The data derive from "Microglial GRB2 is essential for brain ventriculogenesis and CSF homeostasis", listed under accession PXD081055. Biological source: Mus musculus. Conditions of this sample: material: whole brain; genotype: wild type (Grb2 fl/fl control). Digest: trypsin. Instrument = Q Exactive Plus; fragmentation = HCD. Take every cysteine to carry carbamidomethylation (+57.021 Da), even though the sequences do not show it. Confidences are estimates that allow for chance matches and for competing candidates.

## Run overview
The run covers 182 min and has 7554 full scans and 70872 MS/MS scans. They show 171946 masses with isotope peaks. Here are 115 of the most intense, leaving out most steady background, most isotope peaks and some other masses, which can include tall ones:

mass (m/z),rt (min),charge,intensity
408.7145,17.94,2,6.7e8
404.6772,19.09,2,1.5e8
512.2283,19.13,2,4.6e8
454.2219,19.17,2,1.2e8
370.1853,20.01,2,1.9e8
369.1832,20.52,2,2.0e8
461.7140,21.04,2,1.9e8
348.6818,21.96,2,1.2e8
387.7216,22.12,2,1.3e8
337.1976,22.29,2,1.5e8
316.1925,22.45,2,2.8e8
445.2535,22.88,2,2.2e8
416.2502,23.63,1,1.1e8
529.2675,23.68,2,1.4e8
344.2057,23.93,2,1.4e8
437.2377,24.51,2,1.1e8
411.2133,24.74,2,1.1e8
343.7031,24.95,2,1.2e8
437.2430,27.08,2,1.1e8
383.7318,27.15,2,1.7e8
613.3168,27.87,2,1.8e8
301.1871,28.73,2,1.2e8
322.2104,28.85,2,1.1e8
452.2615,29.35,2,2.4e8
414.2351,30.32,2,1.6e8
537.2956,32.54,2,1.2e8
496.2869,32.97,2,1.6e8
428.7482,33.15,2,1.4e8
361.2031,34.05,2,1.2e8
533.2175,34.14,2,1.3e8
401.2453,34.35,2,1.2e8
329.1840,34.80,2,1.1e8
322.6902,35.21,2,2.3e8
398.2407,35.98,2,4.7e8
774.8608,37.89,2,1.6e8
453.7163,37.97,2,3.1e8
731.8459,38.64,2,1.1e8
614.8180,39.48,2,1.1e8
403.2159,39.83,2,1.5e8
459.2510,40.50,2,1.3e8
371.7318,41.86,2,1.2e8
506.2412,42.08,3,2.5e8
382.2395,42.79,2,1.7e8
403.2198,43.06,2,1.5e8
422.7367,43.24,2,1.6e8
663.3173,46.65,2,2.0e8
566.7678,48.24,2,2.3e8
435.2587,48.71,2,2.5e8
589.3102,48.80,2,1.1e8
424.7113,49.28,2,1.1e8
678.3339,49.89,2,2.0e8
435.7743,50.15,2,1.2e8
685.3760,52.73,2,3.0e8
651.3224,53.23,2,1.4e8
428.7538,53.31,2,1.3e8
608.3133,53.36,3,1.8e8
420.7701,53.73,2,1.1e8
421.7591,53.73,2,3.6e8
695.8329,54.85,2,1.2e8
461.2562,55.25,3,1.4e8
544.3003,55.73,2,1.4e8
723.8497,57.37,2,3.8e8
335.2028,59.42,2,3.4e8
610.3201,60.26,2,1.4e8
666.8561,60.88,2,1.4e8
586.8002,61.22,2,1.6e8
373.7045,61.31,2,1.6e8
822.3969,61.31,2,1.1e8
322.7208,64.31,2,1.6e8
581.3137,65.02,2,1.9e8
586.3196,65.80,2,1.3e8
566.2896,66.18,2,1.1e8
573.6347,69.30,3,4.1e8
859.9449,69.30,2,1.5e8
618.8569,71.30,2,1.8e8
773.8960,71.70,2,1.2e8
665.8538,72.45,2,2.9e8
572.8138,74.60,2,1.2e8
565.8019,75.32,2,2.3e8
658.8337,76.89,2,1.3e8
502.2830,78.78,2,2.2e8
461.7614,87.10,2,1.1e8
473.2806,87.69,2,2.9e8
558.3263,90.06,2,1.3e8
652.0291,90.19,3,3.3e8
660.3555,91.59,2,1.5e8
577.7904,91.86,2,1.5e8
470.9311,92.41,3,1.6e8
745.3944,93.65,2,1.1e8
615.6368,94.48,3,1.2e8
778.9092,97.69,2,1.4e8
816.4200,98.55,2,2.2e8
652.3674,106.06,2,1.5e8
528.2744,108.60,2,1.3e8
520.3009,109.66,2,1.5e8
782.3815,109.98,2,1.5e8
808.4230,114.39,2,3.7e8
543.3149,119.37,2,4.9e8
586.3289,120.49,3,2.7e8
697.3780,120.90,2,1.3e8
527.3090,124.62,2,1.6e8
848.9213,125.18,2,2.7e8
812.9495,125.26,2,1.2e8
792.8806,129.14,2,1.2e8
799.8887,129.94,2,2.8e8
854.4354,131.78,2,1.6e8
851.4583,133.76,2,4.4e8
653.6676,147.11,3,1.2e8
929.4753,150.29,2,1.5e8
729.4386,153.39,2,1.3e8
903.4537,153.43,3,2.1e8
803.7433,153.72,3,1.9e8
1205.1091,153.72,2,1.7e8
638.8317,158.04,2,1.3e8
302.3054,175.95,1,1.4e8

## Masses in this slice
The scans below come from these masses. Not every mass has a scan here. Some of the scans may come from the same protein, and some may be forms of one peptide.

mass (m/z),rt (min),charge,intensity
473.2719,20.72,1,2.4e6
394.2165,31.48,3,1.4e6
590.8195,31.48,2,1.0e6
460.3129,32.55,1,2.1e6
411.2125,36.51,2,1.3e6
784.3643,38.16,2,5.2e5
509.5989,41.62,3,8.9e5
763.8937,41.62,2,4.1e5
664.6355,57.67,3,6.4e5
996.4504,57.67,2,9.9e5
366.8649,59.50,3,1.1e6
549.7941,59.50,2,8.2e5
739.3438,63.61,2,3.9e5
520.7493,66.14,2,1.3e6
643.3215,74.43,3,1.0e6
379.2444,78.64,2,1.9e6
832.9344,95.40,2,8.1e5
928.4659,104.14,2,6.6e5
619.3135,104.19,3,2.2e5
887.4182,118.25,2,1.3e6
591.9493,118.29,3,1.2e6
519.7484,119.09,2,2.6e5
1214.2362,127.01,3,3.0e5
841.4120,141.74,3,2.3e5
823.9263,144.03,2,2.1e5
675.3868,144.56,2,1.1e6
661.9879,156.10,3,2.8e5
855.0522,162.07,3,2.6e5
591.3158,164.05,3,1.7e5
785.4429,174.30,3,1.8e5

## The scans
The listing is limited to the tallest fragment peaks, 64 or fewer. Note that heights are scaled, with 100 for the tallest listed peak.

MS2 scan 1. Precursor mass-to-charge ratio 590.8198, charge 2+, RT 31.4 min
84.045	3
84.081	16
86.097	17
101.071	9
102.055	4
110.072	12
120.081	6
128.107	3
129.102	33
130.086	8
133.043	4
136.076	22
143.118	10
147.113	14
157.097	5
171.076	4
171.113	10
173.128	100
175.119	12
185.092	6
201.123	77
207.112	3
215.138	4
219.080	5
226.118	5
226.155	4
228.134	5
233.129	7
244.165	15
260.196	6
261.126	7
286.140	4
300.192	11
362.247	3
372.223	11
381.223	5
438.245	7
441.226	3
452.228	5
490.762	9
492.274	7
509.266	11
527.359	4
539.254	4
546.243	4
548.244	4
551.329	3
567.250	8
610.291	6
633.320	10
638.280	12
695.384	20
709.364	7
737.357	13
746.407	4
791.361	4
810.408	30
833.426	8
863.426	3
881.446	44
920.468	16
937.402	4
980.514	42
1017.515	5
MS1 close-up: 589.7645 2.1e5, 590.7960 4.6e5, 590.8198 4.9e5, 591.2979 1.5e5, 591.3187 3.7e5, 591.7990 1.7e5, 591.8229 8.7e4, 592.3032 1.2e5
Annotated peaks: a2 173.128, b2 201.123, y9 881.446, y10 980.514, y1-H2O 129.102, y8 810.408, y7 695.384, imm L/I 86.097, imm K-NH3 84.081, y2 244.165, y1 147.113, imm H 110.072, b3 300.192, int. VA 171.113, int. VA-CO 143.118, y10^2 490.762, y1-NH3 130.086, y4 438.245, y3 381.223, int. VAD 286.140, y2-H2O 226.155, y5 551.329, y9^2 441.226
Suggested sequence: TVVADGSLGHPK
Estimated confidence: very high
Protein: Isoform 7 of PALM2-AKAP2 fusion protein (Pakap, O54931-7)
Likely also present: YPSSISSSPQK/2 at m/z 590.79, with y3 372.223, y6 633.320, y7 746.407, y9 920.468, y10 1017.515

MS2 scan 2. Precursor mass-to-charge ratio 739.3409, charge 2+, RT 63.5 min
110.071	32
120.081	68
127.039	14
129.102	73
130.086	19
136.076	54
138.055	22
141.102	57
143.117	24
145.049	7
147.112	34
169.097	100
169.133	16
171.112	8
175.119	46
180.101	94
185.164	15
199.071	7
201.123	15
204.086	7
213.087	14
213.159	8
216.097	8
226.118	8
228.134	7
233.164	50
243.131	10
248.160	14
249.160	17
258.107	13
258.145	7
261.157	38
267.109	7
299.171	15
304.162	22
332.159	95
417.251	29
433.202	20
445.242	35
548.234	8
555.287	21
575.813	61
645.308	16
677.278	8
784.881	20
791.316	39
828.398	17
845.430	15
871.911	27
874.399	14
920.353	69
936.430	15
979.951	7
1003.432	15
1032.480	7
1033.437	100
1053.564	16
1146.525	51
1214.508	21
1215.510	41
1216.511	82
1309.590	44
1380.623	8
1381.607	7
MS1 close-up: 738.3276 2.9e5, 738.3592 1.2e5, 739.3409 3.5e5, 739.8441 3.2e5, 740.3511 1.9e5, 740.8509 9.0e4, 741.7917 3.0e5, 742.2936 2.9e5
Annotated peaks: b2 169.097, y8 1033.437, b3 332.159, y7 920.353, a2 141.102, imm Y 136.076, y9 1146.525, y1 175.119, y10 1309.590, y6 791.316, b4 445.242, a4 417.251, y2 304.162, y3 433.202, int. LE 243.131, y4 548.234, y11 1380.623, y5 677.278
Suggested sequence: PAYLLENEDEER
Estimated confidence: very high
Protein: FAD synthase (Flad1, Q8R123)

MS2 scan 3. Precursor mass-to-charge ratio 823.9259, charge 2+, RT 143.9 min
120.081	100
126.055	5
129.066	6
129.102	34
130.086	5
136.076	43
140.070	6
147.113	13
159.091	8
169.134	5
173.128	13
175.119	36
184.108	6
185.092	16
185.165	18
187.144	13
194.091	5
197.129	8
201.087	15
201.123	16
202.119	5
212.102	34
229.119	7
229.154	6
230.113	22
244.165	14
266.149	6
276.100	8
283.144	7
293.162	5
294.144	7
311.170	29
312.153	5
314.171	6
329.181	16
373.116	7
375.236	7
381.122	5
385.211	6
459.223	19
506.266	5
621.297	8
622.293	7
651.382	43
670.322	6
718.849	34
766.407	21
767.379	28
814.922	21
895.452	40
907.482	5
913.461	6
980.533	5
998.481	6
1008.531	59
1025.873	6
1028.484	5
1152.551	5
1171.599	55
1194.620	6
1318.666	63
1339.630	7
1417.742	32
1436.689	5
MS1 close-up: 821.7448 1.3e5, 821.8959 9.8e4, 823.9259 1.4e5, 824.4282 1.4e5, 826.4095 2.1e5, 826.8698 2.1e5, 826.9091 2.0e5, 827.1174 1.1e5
Annotated peaks: imm F 120.081, y10 1318.666, y8 1008.531, y9 1171.599, imm Y 136.076, y5 651.382, y7 895.452, y1 175.119, b2-H2O 212.102, y11 1417.742, b3-H2O 311.170, b2 230.113, p-H2O^2 814.922, y6 766.407, b4-NH3 459.223, int. TV 201.123, b3 329.181, int. TV-CO 173.128, b5-H2O 621.297, y3 375.236, b5-NH3 622.293, b3-NH3 312.153, a2 202.119
Suggested sequence: QTVFYLEDYLTVR
Estimated confidence: very high
Protein: Protein arginine N-methyltransferase 8 (Prmt8, Q6PAK3)

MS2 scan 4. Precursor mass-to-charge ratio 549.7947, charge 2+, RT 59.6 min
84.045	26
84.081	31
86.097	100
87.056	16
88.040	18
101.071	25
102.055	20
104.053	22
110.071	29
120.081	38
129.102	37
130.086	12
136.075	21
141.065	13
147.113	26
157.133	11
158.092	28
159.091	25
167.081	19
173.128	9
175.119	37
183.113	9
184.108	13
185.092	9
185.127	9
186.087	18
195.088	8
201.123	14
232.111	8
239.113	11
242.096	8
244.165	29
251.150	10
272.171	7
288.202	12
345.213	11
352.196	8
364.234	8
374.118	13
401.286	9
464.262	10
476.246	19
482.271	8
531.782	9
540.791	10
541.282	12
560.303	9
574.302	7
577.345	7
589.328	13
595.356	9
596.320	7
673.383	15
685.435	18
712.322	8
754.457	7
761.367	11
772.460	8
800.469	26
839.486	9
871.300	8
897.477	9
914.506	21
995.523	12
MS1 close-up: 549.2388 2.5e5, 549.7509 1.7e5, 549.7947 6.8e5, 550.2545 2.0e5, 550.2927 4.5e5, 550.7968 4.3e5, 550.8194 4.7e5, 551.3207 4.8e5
Annotated peaks: imm L/I 86.097, y1-H2O 129.102, imm K-NH3 84.081, imm H 110.071, y2 244.165, y1 147.113, imm Q-NH3 84.045, a1 101.071, imm M 104.053, b3-NH3 374.118, p-NH3^2 541.282, y1-NH3 130.086, y3 345.213, p-H2O^2 540.791, y4-H2O 464.262, y5 595.356, y7 839.486, a2 232.111, y4 482.271, b2-H2O 242.096, int. IHT 352.196, int. LIH 364.234, y5-H2O 577.345
Suggested sequence: QMMLIHTPK
Estimated confidence: very high
Protein: ATP synthase F(0) complex subunit a (Mtatp6, P00848)

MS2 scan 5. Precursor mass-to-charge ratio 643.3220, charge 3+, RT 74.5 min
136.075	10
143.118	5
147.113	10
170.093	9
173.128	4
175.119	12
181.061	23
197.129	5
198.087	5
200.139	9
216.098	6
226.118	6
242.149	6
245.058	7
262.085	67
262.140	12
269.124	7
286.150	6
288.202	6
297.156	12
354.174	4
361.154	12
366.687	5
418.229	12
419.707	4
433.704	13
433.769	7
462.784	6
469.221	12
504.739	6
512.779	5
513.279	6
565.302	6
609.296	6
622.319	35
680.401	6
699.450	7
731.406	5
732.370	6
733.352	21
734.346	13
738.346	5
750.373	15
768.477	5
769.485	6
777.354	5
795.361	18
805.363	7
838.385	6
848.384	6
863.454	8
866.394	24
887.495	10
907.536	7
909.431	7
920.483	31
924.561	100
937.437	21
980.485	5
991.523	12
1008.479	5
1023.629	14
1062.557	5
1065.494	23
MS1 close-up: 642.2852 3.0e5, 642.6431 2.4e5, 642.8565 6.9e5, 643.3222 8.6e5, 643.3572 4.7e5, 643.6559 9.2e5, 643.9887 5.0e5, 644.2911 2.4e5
Annotated peaks: y6 622.319, y9 920.483, b8 866.394, b11 1065.494, b9 937.437, y7-NH3 733.352, b7 795.361, y7 750.373, b8^2 433.704, y2 262.140, b9^2 469.221, y4 418.229, y10 991.523, b6-NH3^2 361.154, y1 147.113, y8 863.454, b2-NH3 269.124, b5 609.296, int. LQ 242.149, b2 286.150, y5 565.302, b10^2 504.739, b8-H2O 848.384, y7-H2O 732.370, b7-H2O 777.354, b10 1008.479, a10 980.485, y11 1062.557, b6 738.346, y7-H2O^2 366.687
Suggested sequence: ERPPEEGAAAGLQGFGVDK
Estimated confidence: very high
Protein: CKLF-like MARVEL transmembrane domain-containing protein 5 (Cmtm5, Q9D6G9)

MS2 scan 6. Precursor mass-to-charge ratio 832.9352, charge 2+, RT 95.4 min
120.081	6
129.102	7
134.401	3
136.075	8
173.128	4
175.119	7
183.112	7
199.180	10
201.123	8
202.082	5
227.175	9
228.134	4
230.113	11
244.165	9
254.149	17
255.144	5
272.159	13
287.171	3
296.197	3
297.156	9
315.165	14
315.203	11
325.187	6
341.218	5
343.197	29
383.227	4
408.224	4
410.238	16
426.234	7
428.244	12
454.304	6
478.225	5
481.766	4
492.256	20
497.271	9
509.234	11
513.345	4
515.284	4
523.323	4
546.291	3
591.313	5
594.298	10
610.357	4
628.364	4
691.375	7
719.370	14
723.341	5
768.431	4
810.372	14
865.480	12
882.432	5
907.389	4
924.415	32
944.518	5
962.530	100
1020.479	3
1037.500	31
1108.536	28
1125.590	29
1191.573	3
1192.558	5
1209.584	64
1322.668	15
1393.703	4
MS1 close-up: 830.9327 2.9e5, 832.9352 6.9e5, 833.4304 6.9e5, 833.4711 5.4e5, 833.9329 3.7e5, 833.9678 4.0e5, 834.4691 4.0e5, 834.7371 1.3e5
Annotated peaks: y11 1209.584, y8 924.415, y9 1037.500, b4 343.197, y10 1108.536, b3-H2O 254.149, y12 1322.668, y7 810.372, int. LNS 315.165, b3 272.159, int. SAA 230.113, a4 315.203, y5 594.298, int. LNS-H2O 297.156, a3 244.165, b2 201.123, b2-H2O 183.112, y1 175.119, imm F 120.081, b4-H2O 325.187, y11-NH3 1192.558, int. NS 202.082, y6 723.341, b7-H2O 610.357, int. LN 228.134, y13 1393.703, a2 173.128, y8-NH3 907.389, b7 628.364, y9-NH3 1020.479, y11-H2O 1191.573
Suggested sequence: LSAAITALNSESNFAR
Estimated confidence: very high
Protein: Citrate synthase, mitochondrial (Cs, Q9CZU6)

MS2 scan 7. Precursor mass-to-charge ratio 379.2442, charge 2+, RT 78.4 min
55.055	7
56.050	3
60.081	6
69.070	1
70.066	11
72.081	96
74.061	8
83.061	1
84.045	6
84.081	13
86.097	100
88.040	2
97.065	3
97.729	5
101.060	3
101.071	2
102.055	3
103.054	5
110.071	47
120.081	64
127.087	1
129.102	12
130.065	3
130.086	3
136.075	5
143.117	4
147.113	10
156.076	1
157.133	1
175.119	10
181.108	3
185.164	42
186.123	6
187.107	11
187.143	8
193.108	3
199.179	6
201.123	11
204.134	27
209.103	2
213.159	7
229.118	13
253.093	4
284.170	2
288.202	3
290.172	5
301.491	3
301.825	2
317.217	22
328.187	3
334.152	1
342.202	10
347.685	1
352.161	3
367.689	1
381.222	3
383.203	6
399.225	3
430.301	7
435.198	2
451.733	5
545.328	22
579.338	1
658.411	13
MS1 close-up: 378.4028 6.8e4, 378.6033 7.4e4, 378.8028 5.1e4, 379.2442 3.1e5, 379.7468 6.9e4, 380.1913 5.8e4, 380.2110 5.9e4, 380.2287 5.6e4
Annotated peaks: imm L/I 86.097, imm V 72.081, a2 185.164, y2 204.134, y3 317.217, y5 545.328, imm K-NH3 84.081, int. LD 229.118, y6 658.411, y1-H2O 129.102, y2-NH3 187.107, int. LD-CO 201.123, y1 147.113, int. LDI 342.202, b2 213.159, y4 430.301, y2-H2O 186.123, y1-NH3 130.086, int. DILG 399.225, b3 328.187, imm D 88.040
Suggested sequence: VLDILGK
Estimated confidence: very high
Protein: Nicotinamide phosphoribosyltransferase (Nampt, Q99KQ4)

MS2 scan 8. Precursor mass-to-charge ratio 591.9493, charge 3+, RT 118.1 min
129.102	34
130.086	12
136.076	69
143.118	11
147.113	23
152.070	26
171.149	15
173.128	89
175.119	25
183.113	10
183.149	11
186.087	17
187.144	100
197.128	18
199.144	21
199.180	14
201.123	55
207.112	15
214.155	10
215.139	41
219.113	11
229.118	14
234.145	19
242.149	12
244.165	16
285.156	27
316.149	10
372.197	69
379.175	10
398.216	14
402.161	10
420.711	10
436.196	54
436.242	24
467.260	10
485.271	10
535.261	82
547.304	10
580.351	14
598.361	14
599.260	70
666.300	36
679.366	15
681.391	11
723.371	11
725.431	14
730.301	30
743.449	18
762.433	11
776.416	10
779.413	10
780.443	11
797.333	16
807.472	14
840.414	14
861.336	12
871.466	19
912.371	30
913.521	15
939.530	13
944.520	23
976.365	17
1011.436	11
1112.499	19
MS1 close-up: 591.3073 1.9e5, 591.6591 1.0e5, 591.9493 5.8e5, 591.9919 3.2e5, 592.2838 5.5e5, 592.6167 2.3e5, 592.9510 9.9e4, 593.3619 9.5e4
Annotated peaks: a2 173.128, y5-CH4SO 535.261, y5 599.260, imm Y 136.076, y4-CH4SO 372.197, b2 201.123, y4 436.196, y6-CH4SO 666.300, y6 730.301, y8-CH4SO 912.371, int. VGQ 285.156, y1 175.119, y8 976.365, y7 861.336, y9-CH4SO 1011.436, b7-H2O 681.391, b5-H2O 467.260, int. TVD 316.149, b5 485.271, b2-H2O 183.113, y3 379.175
Suggested sequence: TVVGQITVDMMYGGM(ox)R
Estimated confidence: very high
Protein: Citrate synthase, mitochondrial (Cs, Q9CZU6)

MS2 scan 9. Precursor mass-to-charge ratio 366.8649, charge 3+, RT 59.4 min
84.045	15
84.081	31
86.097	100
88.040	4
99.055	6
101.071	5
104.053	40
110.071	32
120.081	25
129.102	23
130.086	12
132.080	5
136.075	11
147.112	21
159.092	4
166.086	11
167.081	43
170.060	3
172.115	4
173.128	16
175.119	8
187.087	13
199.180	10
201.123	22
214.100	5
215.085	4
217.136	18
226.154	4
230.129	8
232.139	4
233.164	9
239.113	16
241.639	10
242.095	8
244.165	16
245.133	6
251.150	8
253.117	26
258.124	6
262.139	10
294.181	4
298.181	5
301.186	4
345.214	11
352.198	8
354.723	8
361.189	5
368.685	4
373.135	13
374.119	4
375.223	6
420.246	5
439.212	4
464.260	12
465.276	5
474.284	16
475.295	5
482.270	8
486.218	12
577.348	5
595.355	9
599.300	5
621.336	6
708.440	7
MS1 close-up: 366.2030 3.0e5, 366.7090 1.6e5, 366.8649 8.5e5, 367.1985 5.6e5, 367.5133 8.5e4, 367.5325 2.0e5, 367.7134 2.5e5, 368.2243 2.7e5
Same neutral mass as scan 4, in a different charge state and at about the same time. The peaks in common include scan 4's y1, y2, y3, y4 and y5.
Annotated peaks: imm L/I 86.097, imm M 104.053, imm H 110.071, imm K-NH3 84.081, y1-H2O 129.102, y1 147.112, int. ML-CO 217.136, int. HT 239.113, y2 244.165, imm Q-NH3 84.045, b3-H2O 373.135, y4-H2O 464.260, b4-H2O 486.218, y1-NH3 130.086, y3 345.214, y4^2 241.639, y5 595.355, y4 482.270, b2-H2O 242.095, int. IHT 352.198, int. IH 251.150, y6^2 354.723, y6 708.440, int. ML 245.133, b5-H2O 599.300, a1 101.071, y7^2 420.246, p-NH3^3 361.189, y5-H2O 577.348, y5^2 298.181, b3-NH3 374.119, y2-H2O 226.154, b6-H2O^2 368.685
Suggested sequence: QMMLIHTPK
Estimated confidence: very high
Protein: ATP synthase F(0) complex subunit a (Mtatp6, P00848)

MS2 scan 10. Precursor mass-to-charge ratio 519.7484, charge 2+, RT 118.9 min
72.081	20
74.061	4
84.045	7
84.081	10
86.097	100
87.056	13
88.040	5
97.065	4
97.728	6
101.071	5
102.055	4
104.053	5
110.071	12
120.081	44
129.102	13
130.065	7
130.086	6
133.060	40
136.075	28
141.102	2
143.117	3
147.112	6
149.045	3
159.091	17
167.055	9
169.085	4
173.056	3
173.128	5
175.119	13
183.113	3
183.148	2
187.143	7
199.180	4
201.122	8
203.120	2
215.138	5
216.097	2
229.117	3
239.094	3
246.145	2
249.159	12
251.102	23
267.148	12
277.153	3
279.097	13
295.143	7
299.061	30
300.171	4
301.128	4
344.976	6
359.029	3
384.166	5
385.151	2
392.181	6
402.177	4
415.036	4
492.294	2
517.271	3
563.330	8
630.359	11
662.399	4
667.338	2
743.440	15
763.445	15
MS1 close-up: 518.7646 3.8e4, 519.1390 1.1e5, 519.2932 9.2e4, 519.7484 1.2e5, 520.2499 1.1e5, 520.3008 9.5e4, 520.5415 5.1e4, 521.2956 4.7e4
Annotated peaks: none made
Suggested sequence: unidentified

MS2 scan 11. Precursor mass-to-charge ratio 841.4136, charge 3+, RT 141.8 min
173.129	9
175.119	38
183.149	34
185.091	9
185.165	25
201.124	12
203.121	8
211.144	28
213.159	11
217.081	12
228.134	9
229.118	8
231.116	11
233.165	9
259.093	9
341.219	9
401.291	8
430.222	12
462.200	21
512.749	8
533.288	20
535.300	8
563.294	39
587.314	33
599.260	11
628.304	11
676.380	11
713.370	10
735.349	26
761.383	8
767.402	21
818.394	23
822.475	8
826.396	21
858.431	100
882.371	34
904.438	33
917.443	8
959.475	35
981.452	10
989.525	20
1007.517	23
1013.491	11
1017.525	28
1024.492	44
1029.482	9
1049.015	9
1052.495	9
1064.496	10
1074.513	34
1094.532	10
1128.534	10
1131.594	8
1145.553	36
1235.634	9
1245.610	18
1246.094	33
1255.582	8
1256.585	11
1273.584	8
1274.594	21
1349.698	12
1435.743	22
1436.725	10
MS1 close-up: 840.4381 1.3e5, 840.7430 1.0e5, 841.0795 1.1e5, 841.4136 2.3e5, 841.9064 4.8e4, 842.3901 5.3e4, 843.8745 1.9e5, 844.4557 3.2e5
Annotated peaks: y1 175.119, y8 882.371, y17^2 904.438, y7 735.349, a2 185.165, y5 533.288, b2 213.159, y9 981.452, b6 713.370, y10 1094.532, int. GLG 228.134
Suggested sequence: LVEEEIVSPSDLDLVM(ox)SDGLGMR with an M+2 precursor
Estimated confidence: high
Protein: Lambda-crystallin homolog (Cryl1, Q99KP3)

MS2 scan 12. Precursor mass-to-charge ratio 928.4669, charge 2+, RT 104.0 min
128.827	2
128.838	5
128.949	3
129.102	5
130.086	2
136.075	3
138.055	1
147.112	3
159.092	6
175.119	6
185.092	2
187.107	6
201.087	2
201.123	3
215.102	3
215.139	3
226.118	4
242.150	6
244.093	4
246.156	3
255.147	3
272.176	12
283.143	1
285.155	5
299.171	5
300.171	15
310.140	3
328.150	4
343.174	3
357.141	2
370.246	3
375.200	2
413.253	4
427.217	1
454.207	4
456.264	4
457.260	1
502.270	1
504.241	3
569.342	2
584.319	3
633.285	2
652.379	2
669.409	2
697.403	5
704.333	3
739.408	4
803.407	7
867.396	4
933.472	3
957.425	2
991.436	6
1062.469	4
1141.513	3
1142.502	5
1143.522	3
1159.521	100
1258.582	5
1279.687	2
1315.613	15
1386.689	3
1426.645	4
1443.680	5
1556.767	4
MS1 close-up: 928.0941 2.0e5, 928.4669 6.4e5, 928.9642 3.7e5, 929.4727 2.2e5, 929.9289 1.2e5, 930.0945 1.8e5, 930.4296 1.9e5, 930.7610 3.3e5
Annotated peaks: y11 1159.521, y13 1315.613, b2 300.171, a2 272.176, y1 175.119, int. LQ 242.150, imm W 159.092, y9 991.436, int. LQG 299.171, y12 1258.582, y14 1443.680, int. QGV 285.155, y11-NH3 1142.502, b6 697.403, y14-NH3 1426.645, y15 1556.767, b3 413.253, y10 1062.469, int. PAG 226.118, y2 246.156, y4 504.241, y11-H2O 1141.513, a6 669.409, y5 633.285, y3 375.200, int. AE 201.087
Suggested sequence: WLLQGVPAGTAEEEEAR
Estimated confidence: very high
Protein: Isoform 7 of PALM2-AKAP2 fusion protein (Pakap, O54931-7) (or a close relative)

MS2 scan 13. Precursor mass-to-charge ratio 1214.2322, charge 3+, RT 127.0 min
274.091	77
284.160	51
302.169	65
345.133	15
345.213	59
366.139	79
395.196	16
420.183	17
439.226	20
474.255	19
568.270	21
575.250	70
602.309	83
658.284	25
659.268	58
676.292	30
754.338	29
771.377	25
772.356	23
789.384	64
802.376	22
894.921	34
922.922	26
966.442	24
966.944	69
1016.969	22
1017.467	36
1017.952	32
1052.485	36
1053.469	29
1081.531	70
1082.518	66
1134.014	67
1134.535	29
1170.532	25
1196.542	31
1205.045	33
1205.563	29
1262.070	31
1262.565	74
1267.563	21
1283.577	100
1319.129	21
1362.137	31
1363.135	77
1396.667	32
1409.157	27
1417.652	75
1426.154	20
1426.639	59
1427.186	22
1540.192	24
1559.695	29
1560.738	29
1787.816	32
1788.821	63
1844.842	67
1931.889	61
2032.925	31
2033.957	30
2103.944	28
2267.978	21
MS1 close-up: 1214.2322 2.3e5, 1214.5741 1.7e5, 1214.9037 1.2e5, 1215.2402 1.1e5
Annotated peaks: y12 1283.577, y6 602.309, y27-H2O^2 1417.652, y24^2 1262.565, y10 1081.531, y21^2 1134.014, y17 1844.842, b3 302.169, b7 789.384, y16 13C 1788.821, y18 1931.889, y27^2 1426.639, y3 345.213, b6-NH3 659.268, b3-H2O 284.160, y20^2 1052.485, y19^2 13C 1017.467, y23^2 1205.045, y16 1787.816, y13 1396.667, y19 2032.925, y11 1196.542, b6 676.292, y20 2103.944, y17^2 922.922, b6-H2O 658.284, b7-H2O 771.377, y29^2 1540.192, y18^2 966.442, b7-NH3 772.356, y19^2 1016.969, y25^2 1319.129, y4 474.255
Suggested sequence: TLSMENIQSLN(deam)AAYATSGPMYLSDHENVGAETPK
Estimated confidence: low
Other contenders: TLSMENIQSLNAAYATSGPMYLSDHENVGAETPK with an M+1 precursor - very low; TLSMENIQ(deam)SLNAAYATSGPMYLSDHENVGAETPK - very low
Protein: ELKS/Rab6-interacting/CAST family member 1 (Erc1, Q99MI1)

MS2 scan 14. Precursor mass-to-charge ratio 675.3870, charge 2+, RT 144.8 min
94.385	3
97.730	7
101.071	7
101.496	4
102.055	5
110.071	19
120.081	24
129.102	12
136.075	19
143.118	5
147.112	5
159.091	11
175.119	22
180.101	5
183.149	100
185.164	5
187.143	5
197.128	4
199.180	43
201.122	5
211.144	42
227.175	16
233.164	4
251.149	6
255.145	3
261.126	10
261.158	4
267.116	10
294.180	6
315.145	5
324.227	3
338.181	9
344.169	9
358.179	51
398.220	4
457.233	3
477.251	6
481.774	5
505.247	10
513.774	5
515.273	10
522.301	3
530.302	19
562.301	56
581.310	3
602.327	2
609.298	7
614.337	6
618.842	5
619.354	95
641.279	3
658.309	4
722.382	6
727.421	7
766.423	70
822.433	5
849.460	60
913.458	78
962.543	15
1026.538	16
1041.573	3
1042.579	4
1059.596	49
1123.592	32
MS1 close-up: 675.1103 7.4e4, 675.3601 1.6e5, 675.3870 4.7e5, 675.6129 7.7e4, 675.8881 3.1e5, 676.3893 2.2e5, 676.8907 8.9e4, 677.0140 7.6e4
Annotated peaks: int. LP-CO 183.149, y5 619.354, y7 913.458, y6 766.423, y7-CH4SO 849.460, y9^2 562.301, int. PIM(ox) 358.179, y9-CH4SO 1059.596, a2 199.180, int. LP 211.144, y9 1123.592, imm F 120.081, y1 175.119, y9-CH4SO^2 530.302, imm Y 136.075, b2 227.175, y8 1026.538, y8-CH4SO 962.543, int. PIM(ox)F 505.247, int. IM(ox) 261.126, y2 338.181, y8-CH4SO^2 481.774, y8^2 513.774, y10^2 618.842, y4 522.301, y7^2 457.233, b3 324.227, y5-NH3 602.327
Suggested sequence: ILPIM(ox)FPALYR
Estimated confidence: very high
Protein: Serine/threonine-protein phosphatase 2A 56 kDa regulatory subunit (Ppp2r5d, Q7TNL5)

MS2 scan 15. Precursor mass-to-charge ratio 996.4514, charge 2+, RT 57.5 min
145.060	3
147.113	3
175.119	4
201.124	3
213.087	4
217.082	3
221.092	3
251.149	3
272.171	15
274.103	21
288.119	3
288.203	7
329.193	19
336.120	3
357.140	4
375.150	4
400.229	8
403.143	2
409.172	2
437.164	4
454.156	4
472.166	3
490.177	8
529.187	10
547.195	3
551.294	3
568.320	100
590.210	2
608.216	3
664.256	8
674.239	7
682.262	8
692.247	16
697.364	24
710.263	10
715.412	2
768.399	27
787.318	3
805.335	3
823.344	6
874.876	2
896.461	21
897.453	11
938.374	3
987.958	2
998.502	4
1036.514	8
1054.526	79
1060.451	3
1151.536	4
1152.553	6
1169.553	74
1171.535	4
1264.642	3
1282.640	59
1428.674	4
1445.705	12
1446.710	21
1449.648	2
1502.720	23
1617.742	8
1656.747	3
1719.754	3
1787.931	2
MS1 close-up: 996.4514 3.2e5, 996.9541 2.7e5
Annotated peaks: y6 568.320, y11 1054.526, y12 1169.553, y13 1282.640, y8 768.399, y7 697.364, y15 1502.720, y9 896.461, b3 274.103, y3 329.193, b7-H2O 692.247, y2 272.171, y14 1445.705, b6-H2O 529.187, b7 710.263, y16 1617.742, y4 400.229, b5 490.177, a7 682.262, y11-H2O 1036.514, b8 823.344, b4-H2O 357.140, y12-H2O 1151.536, y1 175.119, int. TN(deam)GY 437.164, y14-NH3 1428.674, b4 375.150, b6 547.195, b2 145.060, y6-NH3 551.294, int. TN(deam) 217.082, b8-H2O 805.335, int. GET 288.119, int. GY 221.092, b5-H2O 472.166, int. N(deam)GY 336.120, b9 938.374, int. GETN(deam) 403.143
Suggested sequence: SGETN(deam)GYLDGTQAEPAAGPR
Estimated confidence: very high
Protein: Neutral amino acid transporter A (Slc1a4, O35874)

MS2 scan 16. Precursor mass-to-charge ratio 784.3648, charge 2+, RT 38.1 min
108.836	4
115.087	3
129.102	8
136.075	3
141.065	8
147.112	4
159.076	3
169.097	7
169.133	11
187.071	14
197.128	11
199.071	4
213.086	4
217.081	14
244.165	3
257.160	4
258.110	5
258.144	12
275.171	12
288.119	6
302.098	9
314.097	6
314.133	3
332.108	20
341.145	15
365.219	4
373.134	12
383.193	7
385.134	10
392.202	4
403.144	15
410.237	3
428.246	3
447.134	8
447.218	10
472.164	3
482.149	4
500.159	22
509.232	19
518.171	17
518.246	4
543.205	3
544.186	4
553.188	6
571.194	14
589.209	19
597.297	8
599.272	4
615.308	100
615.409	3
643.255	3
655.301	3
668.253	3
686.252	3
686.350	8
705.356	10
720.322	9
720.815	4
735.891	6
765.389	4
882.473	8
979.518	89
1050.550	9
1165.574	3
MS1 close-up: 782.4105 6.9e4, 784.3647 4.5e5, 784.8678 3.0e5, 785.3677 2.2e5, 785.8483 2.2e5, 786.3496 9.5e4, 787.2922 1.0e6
Annotated peaks: y6 615.308, y10 979.518, b5-H2O 500.159, int. DTD 332.108, int. PAPAGD 509.232, b6 589.209, b5 518.171, int. PAGD 341.145, b4 403.144, int. DT 217.081, b6-H2O 571.194, b2 187.071, y2-NH3 258.144, y2 275.171, int. PV-CO 169.133, int. PV 197.128, y4 447.218, b4-H2O 385.134, int. DDA 302.098, y11 1050.550, int. DTDD 447.134, y9 882.473, y6-H2O 597.297, y7 686.350, y1-H2O 129.102, y8-H2O^2 383.193, int. AP 169.097, int. DTD-H2O 314.097, b3 288.119, y8^2 392.202, int. DT-H2O 199.071, y8-H2O 765.389, y1 147.112, int. APVP 365.219, y2-H2O 257.160, a2 159.076, y12 1165.574, b7-H2O 668.253
Suggested sequence: ADTDDAPVPAPAGDQK
Estimated confidence: very high
Protein: Nucleobindin-1 (Nucb1, Q02819)

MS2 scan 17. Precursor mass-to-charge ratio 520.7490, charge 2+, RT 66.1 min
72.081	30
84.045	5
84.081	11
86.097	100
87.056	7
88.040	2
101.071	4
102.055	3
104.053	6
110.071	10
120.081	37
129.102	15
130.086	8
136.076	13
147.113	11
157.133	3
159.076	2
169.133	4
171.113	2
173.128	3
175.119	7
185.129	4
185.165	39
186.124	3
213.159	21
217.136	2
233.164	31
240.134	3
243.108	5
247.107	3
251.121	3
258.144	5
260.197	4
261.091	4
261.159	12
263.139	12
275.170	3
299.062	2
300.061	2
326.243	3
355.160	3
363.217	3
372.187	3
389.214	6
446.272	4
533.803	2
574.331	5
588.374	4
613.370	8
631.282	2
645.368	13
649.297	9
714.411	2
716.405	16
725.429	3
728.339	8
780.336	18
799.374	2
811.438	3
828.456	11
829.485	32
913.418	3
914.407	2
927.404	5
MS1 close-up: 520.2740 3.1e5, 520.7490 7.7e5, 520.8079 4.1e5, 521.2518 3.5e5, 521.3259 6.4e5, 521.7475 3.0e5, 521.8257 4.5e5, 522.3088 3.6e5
Annotated peaks: imm L/I 86.097, imm F 120.081, a2 233.164, y6 780.336, y1-H2O 129.102, b2 261.159, imm K-NH3 84.081, y1 147.113, y5 649.297, y1-NH3 130.086, imm N 87.056, imm M 104.053, y3 389.214, imm E-H2O 84.045, int. NQ 243.108, y7 927.404, y2-NH3 258.144, int. ME 261.091, imm Q 101.071, imm E 102.055, y2 275.170, y3-NH3 372.187, y5-H2O 631.282
Suggested sequence: LFMEMNQK
Estimated confidence: very high
Protein: Serine/threonine-protein phosphatase 2A 56 kDa regulatory subunit (Ppp2r5d, Q7TNL5)
Likely also present: IMRPDDANVAGNVHGGTILK/4 at m/z 520.28, with y2 260.197, y6 588.374, y7 725.429, b6 728.339, b7 799.374, b8 913.418

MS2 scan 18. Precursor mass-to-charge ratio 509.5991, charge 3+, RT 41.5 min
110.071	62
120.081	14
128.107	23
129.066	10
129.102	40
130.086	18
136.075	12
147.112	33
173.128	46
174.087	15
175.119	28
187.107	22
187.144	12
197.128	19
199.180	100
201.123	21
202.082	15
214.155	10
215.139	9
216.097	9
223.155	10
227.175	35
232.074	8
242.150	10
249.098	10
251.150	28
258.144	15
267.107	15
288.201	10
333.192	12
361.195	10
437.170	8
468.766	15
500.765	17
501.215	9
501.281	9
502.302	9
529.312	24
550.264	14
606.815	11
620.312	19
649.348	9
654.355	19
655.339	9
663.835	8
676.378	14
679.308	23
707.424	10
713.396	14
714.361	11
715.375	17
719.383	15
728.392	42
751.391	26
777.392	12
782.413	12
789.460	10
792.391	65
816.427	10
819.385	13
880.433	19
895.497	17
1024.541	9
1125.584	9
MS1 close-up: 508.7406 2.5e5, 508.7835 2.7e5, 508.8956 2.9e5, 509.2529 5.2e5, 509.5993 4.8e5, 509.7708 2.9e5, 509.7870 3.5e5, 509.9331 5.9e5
Annotated peaks: imm H 110.071, a2 173.128, y1-H2O 129.102, y1 147.112, b2 201.123, y5 654.355, y1-NH3 130.086, y7 895.497, y2-H2O 258.144, y6 782.413, y10^2 606.815, y12^2 714.361, y9 1125.584, y8 1024.541, y11^2 663.835
Suggested sequence: VTNSTELQHQLEK
Estimated confidence: very high
Protein: Early endosome antigen 1 (Eea1, Q8BL66)

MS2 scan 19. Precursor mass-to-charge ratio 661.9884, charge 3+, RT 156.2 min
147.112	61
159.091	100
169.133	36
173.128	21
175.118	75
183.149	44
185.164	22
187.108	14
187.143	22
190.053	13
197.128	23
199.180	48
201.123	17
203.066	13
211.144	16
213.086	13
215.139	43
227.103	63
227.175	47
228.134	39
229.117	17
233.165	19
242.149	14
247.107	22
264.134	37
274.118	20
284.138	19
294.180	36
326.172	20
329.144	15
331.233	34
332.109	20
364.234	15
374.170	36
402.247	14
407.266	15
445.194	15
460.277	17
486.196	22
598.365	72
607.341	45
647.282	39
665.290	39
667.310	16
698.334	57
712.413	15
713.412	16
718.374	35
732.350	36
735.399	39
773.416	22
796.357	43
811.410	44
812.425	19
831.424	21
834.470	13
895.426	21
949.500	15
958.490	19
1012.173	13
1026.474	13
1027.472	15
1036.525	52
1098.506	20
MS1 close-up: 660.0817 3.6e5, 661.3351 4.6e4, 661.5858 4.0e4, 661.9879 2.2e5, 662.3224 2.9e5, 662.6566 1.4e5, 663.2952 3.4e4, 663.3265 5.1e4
Annotated peaks: imm W 159.091, y1 147.112, y9 1036.525, y5 607.341, b5-H2O 647.282, y6 735.399, b5 665.290, a2 264.134, int. PEF 374.170, y2 294.180, y6-NH3 718.374, int. PWSD 486.196, b2-H2O 274.118, y3 407.266, y8 949.500, int. QAE 329.144, y7 834.470
Suggested sequence: QYPEFPWSDVQAEIFK
Estimated confidence: very high
Protein: Tubulin--tyrosine ligase-like protein 12 (Ttll12, Q3UDE2)

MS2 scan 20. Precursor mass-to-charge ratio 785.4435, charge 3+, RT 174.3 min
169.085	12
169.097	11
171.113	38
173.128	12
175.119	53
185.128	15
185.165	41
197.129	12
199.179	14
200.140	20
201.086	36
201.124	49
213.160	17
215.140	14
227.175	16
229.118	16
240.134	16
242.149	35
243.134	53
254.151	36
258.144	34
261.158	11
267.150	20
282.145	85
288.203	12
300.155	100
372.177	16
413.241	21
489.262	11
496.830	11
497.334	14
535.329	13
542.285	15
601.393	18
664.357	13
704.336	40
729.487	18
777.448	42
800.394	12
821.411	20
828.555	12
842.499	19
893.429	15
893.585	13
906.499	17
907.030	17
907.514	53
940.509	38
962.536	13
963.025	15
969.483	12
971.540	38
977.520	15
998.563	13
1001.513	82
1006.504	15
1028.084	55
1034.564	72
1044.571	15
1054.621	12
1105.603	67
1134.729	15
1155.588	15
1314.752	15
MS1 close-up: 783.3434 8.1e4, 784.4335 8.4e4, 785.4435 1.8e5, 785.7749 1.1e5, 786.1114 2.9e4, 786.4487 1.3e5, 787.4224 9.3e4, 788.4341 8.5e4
Annotated peaks: b3 300.155, b3-H2O 282.145, y17^2 1028.084, y13-NH3^2 777.448, y16^2 971.540, b2 201.086, y2-H2O 258.144, b4 413.241, y14^2 842.499, y5 601.393, y6 729.487, int. LEE 372.177, b5 542.285, y11 1314.752, b10 1155.588, y16-NH3^2 963.025, y16-H2O^2 962.536, y7 828.555
Suggested sequence: (ac)-ASVLEELQKDLEEVKVLLEK
Estimated confidence: very high
Protein: Calcyclin-binding protein (Cacybp, Q9CXW3)

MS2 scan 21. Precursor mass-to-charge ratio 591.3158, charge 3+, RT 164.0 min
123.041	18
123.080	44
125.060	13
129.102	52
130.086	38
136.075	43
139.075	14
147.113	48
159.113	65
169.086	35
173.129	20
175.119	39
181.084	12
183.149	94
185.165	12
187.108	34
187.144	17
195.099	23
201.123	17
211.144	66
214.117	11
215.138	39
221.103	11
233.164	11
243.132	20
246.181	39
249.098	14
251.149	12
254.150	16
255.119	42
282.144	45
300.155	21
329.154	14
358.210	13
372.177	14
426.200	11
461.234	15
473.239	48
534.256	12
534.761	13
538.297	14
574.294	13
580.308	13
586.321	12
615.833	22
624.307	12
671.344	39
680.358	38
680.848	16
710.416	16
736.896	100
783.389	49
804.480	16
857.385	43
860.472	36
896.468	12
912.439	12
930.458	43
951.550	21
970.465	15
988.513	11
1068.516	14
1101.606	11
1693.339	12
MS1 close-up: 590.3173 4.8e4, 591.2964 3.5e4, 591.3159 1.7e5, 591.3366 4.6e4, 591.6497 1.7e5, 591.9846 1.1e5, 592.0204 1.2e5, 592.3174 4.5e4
Compared with scan 20, the neutral mass is about 582.38 Da lighter. The peaks in common include scan 20's b3. Moved by the same mass, divided by the ion's charge: scan 20's y16^2 to 680.358 (y11^2 here), y17^2 to 736.896 (y12^2 here).
Annotated peaks: y12^2 736.896, y1-H2O 129.102, y1 147.113, b3-H2O 282.144, y11-H2O^2 671.344, y2 246.181, y11^2 680.358, y1-NH3 130.086, y7 860.472, y10^2 615.833, b3 300.155, int. LEE 372.177, y9 1101.606
Suggested sequence: (ac)-ASVLEELQKDLEEVK
Estimated confidence: very high
Protein: Calcyclin-binding protein (Cacybp, Q9CXW3)

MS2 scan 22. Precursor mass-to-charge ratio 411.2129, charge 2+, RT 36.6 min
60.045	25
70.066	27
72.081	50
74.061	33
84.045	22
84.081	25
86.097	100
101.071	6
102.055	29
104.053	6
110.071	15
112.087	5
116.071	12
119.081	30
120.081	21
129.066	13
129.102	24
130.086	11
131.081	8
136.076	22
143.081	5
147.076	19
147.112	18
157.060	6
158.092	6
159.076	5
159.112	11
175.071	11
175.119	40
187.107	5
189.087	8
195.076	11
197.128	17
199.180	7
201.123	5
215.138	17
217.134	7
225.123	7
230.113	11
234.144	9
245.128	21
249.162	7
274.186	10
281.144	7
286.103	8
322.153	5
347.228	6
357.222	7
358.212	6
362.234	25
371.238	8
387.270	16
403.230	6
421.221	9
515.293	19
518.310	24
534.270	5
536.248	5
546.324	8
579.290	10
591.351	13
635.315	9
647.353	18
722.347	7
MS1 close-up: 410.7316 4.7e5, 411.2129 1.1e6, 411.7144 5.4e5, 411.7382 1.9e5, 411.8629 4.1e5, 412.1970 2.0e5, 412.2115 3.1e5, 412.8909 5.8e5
Annotated peaks: imm L/I 86.097, imm V 72.081, y1 175.119, imm E 102.055, a1 60.045, y4 518.310, imm E-H2O 84.045, a2 147.076, y5 647.353, y3 387.270, b2 175.071, y2 274.186, b3-H2O 286.103, b2-H2O 157.060, imm M 104.053, y1-NH3 158.092, imm R-NH3 112.087
Suggested sequence: SSEMLVR
Estimated confidence: very high
Protein: Kinesin light chain 2 (Klc2, O88448)

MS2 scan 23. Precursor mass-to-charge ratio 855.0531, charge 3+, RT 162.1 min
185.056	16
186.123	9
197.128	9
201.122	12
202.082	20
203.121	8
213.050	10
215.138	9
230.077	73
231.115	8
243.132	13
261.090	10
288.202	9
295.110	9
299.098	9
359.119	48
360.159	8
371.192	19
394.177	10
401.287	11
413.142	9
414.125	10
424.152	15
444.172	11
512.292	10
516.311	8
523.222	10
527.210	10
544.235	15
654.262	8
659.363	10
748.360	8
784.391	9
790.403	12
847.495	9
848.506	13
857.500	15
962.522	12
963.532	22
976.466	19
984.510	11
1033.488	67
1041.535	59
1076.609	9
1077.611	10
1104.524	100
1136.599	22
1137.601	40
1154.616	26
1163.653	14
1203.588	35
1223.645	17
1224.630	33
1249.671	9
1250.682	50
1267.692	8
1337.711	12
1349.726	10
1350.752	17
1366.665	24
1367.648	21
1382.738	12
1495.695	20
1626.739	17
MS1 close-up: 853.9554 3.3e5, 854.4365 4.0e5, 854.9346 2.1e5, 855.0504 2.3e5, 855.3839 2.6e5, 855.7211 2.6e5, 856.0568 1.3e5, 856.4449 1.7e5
Annotated peaks: y10 1104.524, b2 230.077, y9 1033.488, y11 1203.588, y12 1366.665, a2 202.082, y13 1495.695, y8 976.466, y14 1626.739, b5 544.235, int. MEY 424.152, y6 790.403, b5-NH3 527.210, y5 659.363, int. YMV 394.177, int. VMEY 523.222, b2-NH3 213.050, int. ME 261.090, y4 512.292, b4-NH3 414.125, int. YM 295.110, b3-H2O 299.098, b4-H2O 413.142, y2 288.202, int. VME 360.159, int. MV 231.115, int. MV-CO 203.121, y13^2 748.360
Suggested sequence: DNSNLYMVMEYVAGGEMFSHLR
Estimated confidence: very high
Protein: cAMP-dependent protein kinase catalytic subunit alpha (Prkaca, P05132)
Likely also present: NDEVSSLDAFLDLIR/2 at m/z 853.93, with b3 359.119, y3 401.287, y4 516.311, y11 1249.671

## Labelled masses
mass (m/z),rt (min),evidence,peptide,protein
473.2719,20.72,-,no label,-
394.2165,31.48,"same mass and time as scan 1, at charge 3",TVVADGSLGHPK,Pakap
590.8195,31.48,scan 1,TVVADGSLGHPK,Pakap
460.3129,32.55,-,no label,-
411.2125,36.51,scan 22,SSEMLVR,Klc2
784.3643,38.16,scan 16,ADTDDAPVPAPAGDQK,Nucb1
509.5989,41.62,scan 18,VTNSTELQHQLEK,Eea1
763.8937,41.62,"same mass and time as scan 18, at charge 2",VTNSTELQHQLEK,Eea1
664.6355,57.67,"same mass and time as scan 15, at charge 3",SGETN(deam)GYLDGTQAEPAAGPR,Slc1a4
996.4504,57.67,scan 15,SGETN(deam)GYLDGTQAEPAAGPR,Slc1a4
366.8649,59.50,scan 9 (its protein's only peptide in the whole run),QMMLIHTPK,Mtatp6 (rests on one peptide)
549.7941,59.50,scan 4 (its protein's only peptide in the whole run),QMMLIHTPK,Mtatp6 (rests on one peptide)
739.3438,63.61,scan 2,PAYLLENEDEER,Flad1
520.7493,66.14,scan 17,LFMEMNQK,Ppp2r5d
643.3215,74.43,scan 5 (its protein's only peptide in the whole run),ERPPEEGAAAGLQGFGVDK,Cmtm5 (rests on one peptide)
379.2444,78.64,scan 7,VLDILGK,Nampt
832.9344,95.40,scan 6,LSAAITALNSESNFAR,Cs
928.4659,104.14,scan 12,WLLQGVPAGTAEEEEAR,Pakap (or a close relative)
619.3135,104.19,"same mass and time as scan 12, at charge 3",WLLQGVPAGTAEEEEAR,Pakap (or a close relative)
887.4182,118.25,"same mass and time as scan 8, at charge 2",TVVGQITVDMMYGGM(ox)R,Cs
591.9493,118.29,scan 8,TVVGQITVDMMYGGM(ox)R,Cs
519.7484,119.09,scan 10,no label,-
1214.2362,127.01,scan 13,TLSMENIQSLN(deam)AAYATSGPMYLSDHENVGAETPK (modification uncertain),Erc1
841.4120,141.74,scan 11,LVEEEIVSPSDLDLVM(ox)SDGLGMR with an M+2 precursor,Cryl1
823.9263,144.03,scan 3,QTVFYLEDYLTVR,Prmt8
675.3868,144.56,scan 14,ILPIM(ox)FPALYR,Ppp2r5d
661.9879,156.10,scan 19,QYPEFPWSDVQAEIFK,Ttll12
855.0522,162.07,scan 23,DNSNLYMVMEYVAGGEMFSHLR,Prkaca
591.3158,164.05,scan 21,(ac)-ASVLEELQKDLEEVK,Cacybp
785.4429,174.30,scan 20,(ac)-ASVLEELQKDLEEVKVLLEK,Cacybp

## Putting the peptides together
- Scans 1 and 12: 2 peptides of Isoform 7 of PALM2-AKAP2 fusion protein (Pakap, O54931-7). These scans cover residues 50-66 and 219-230 of its 376 residues. 1 of the peptides could also come from a close relative.
- Scans 6 and 8: 2 peptides of Citrate synthase, mitochondrial (Cs, Q9CZU6). These scans cover residues 58-73 and 168-183 of its 464 residues.
- Scans 14 and 17: 2 peptides of Serine/threonine-protein phosphatase 2A 56 kDa regulatory subunit (Ppp2r5d, Q7TNL5). These scans cover residues 435-445 and 465-472 of its 595 residues.
- Scans 20 and 21: 2 peptides of Calcyclin-binding protein (Cacybp, Q9CXW3). These scans cover residues 2-21 of its 229 residues.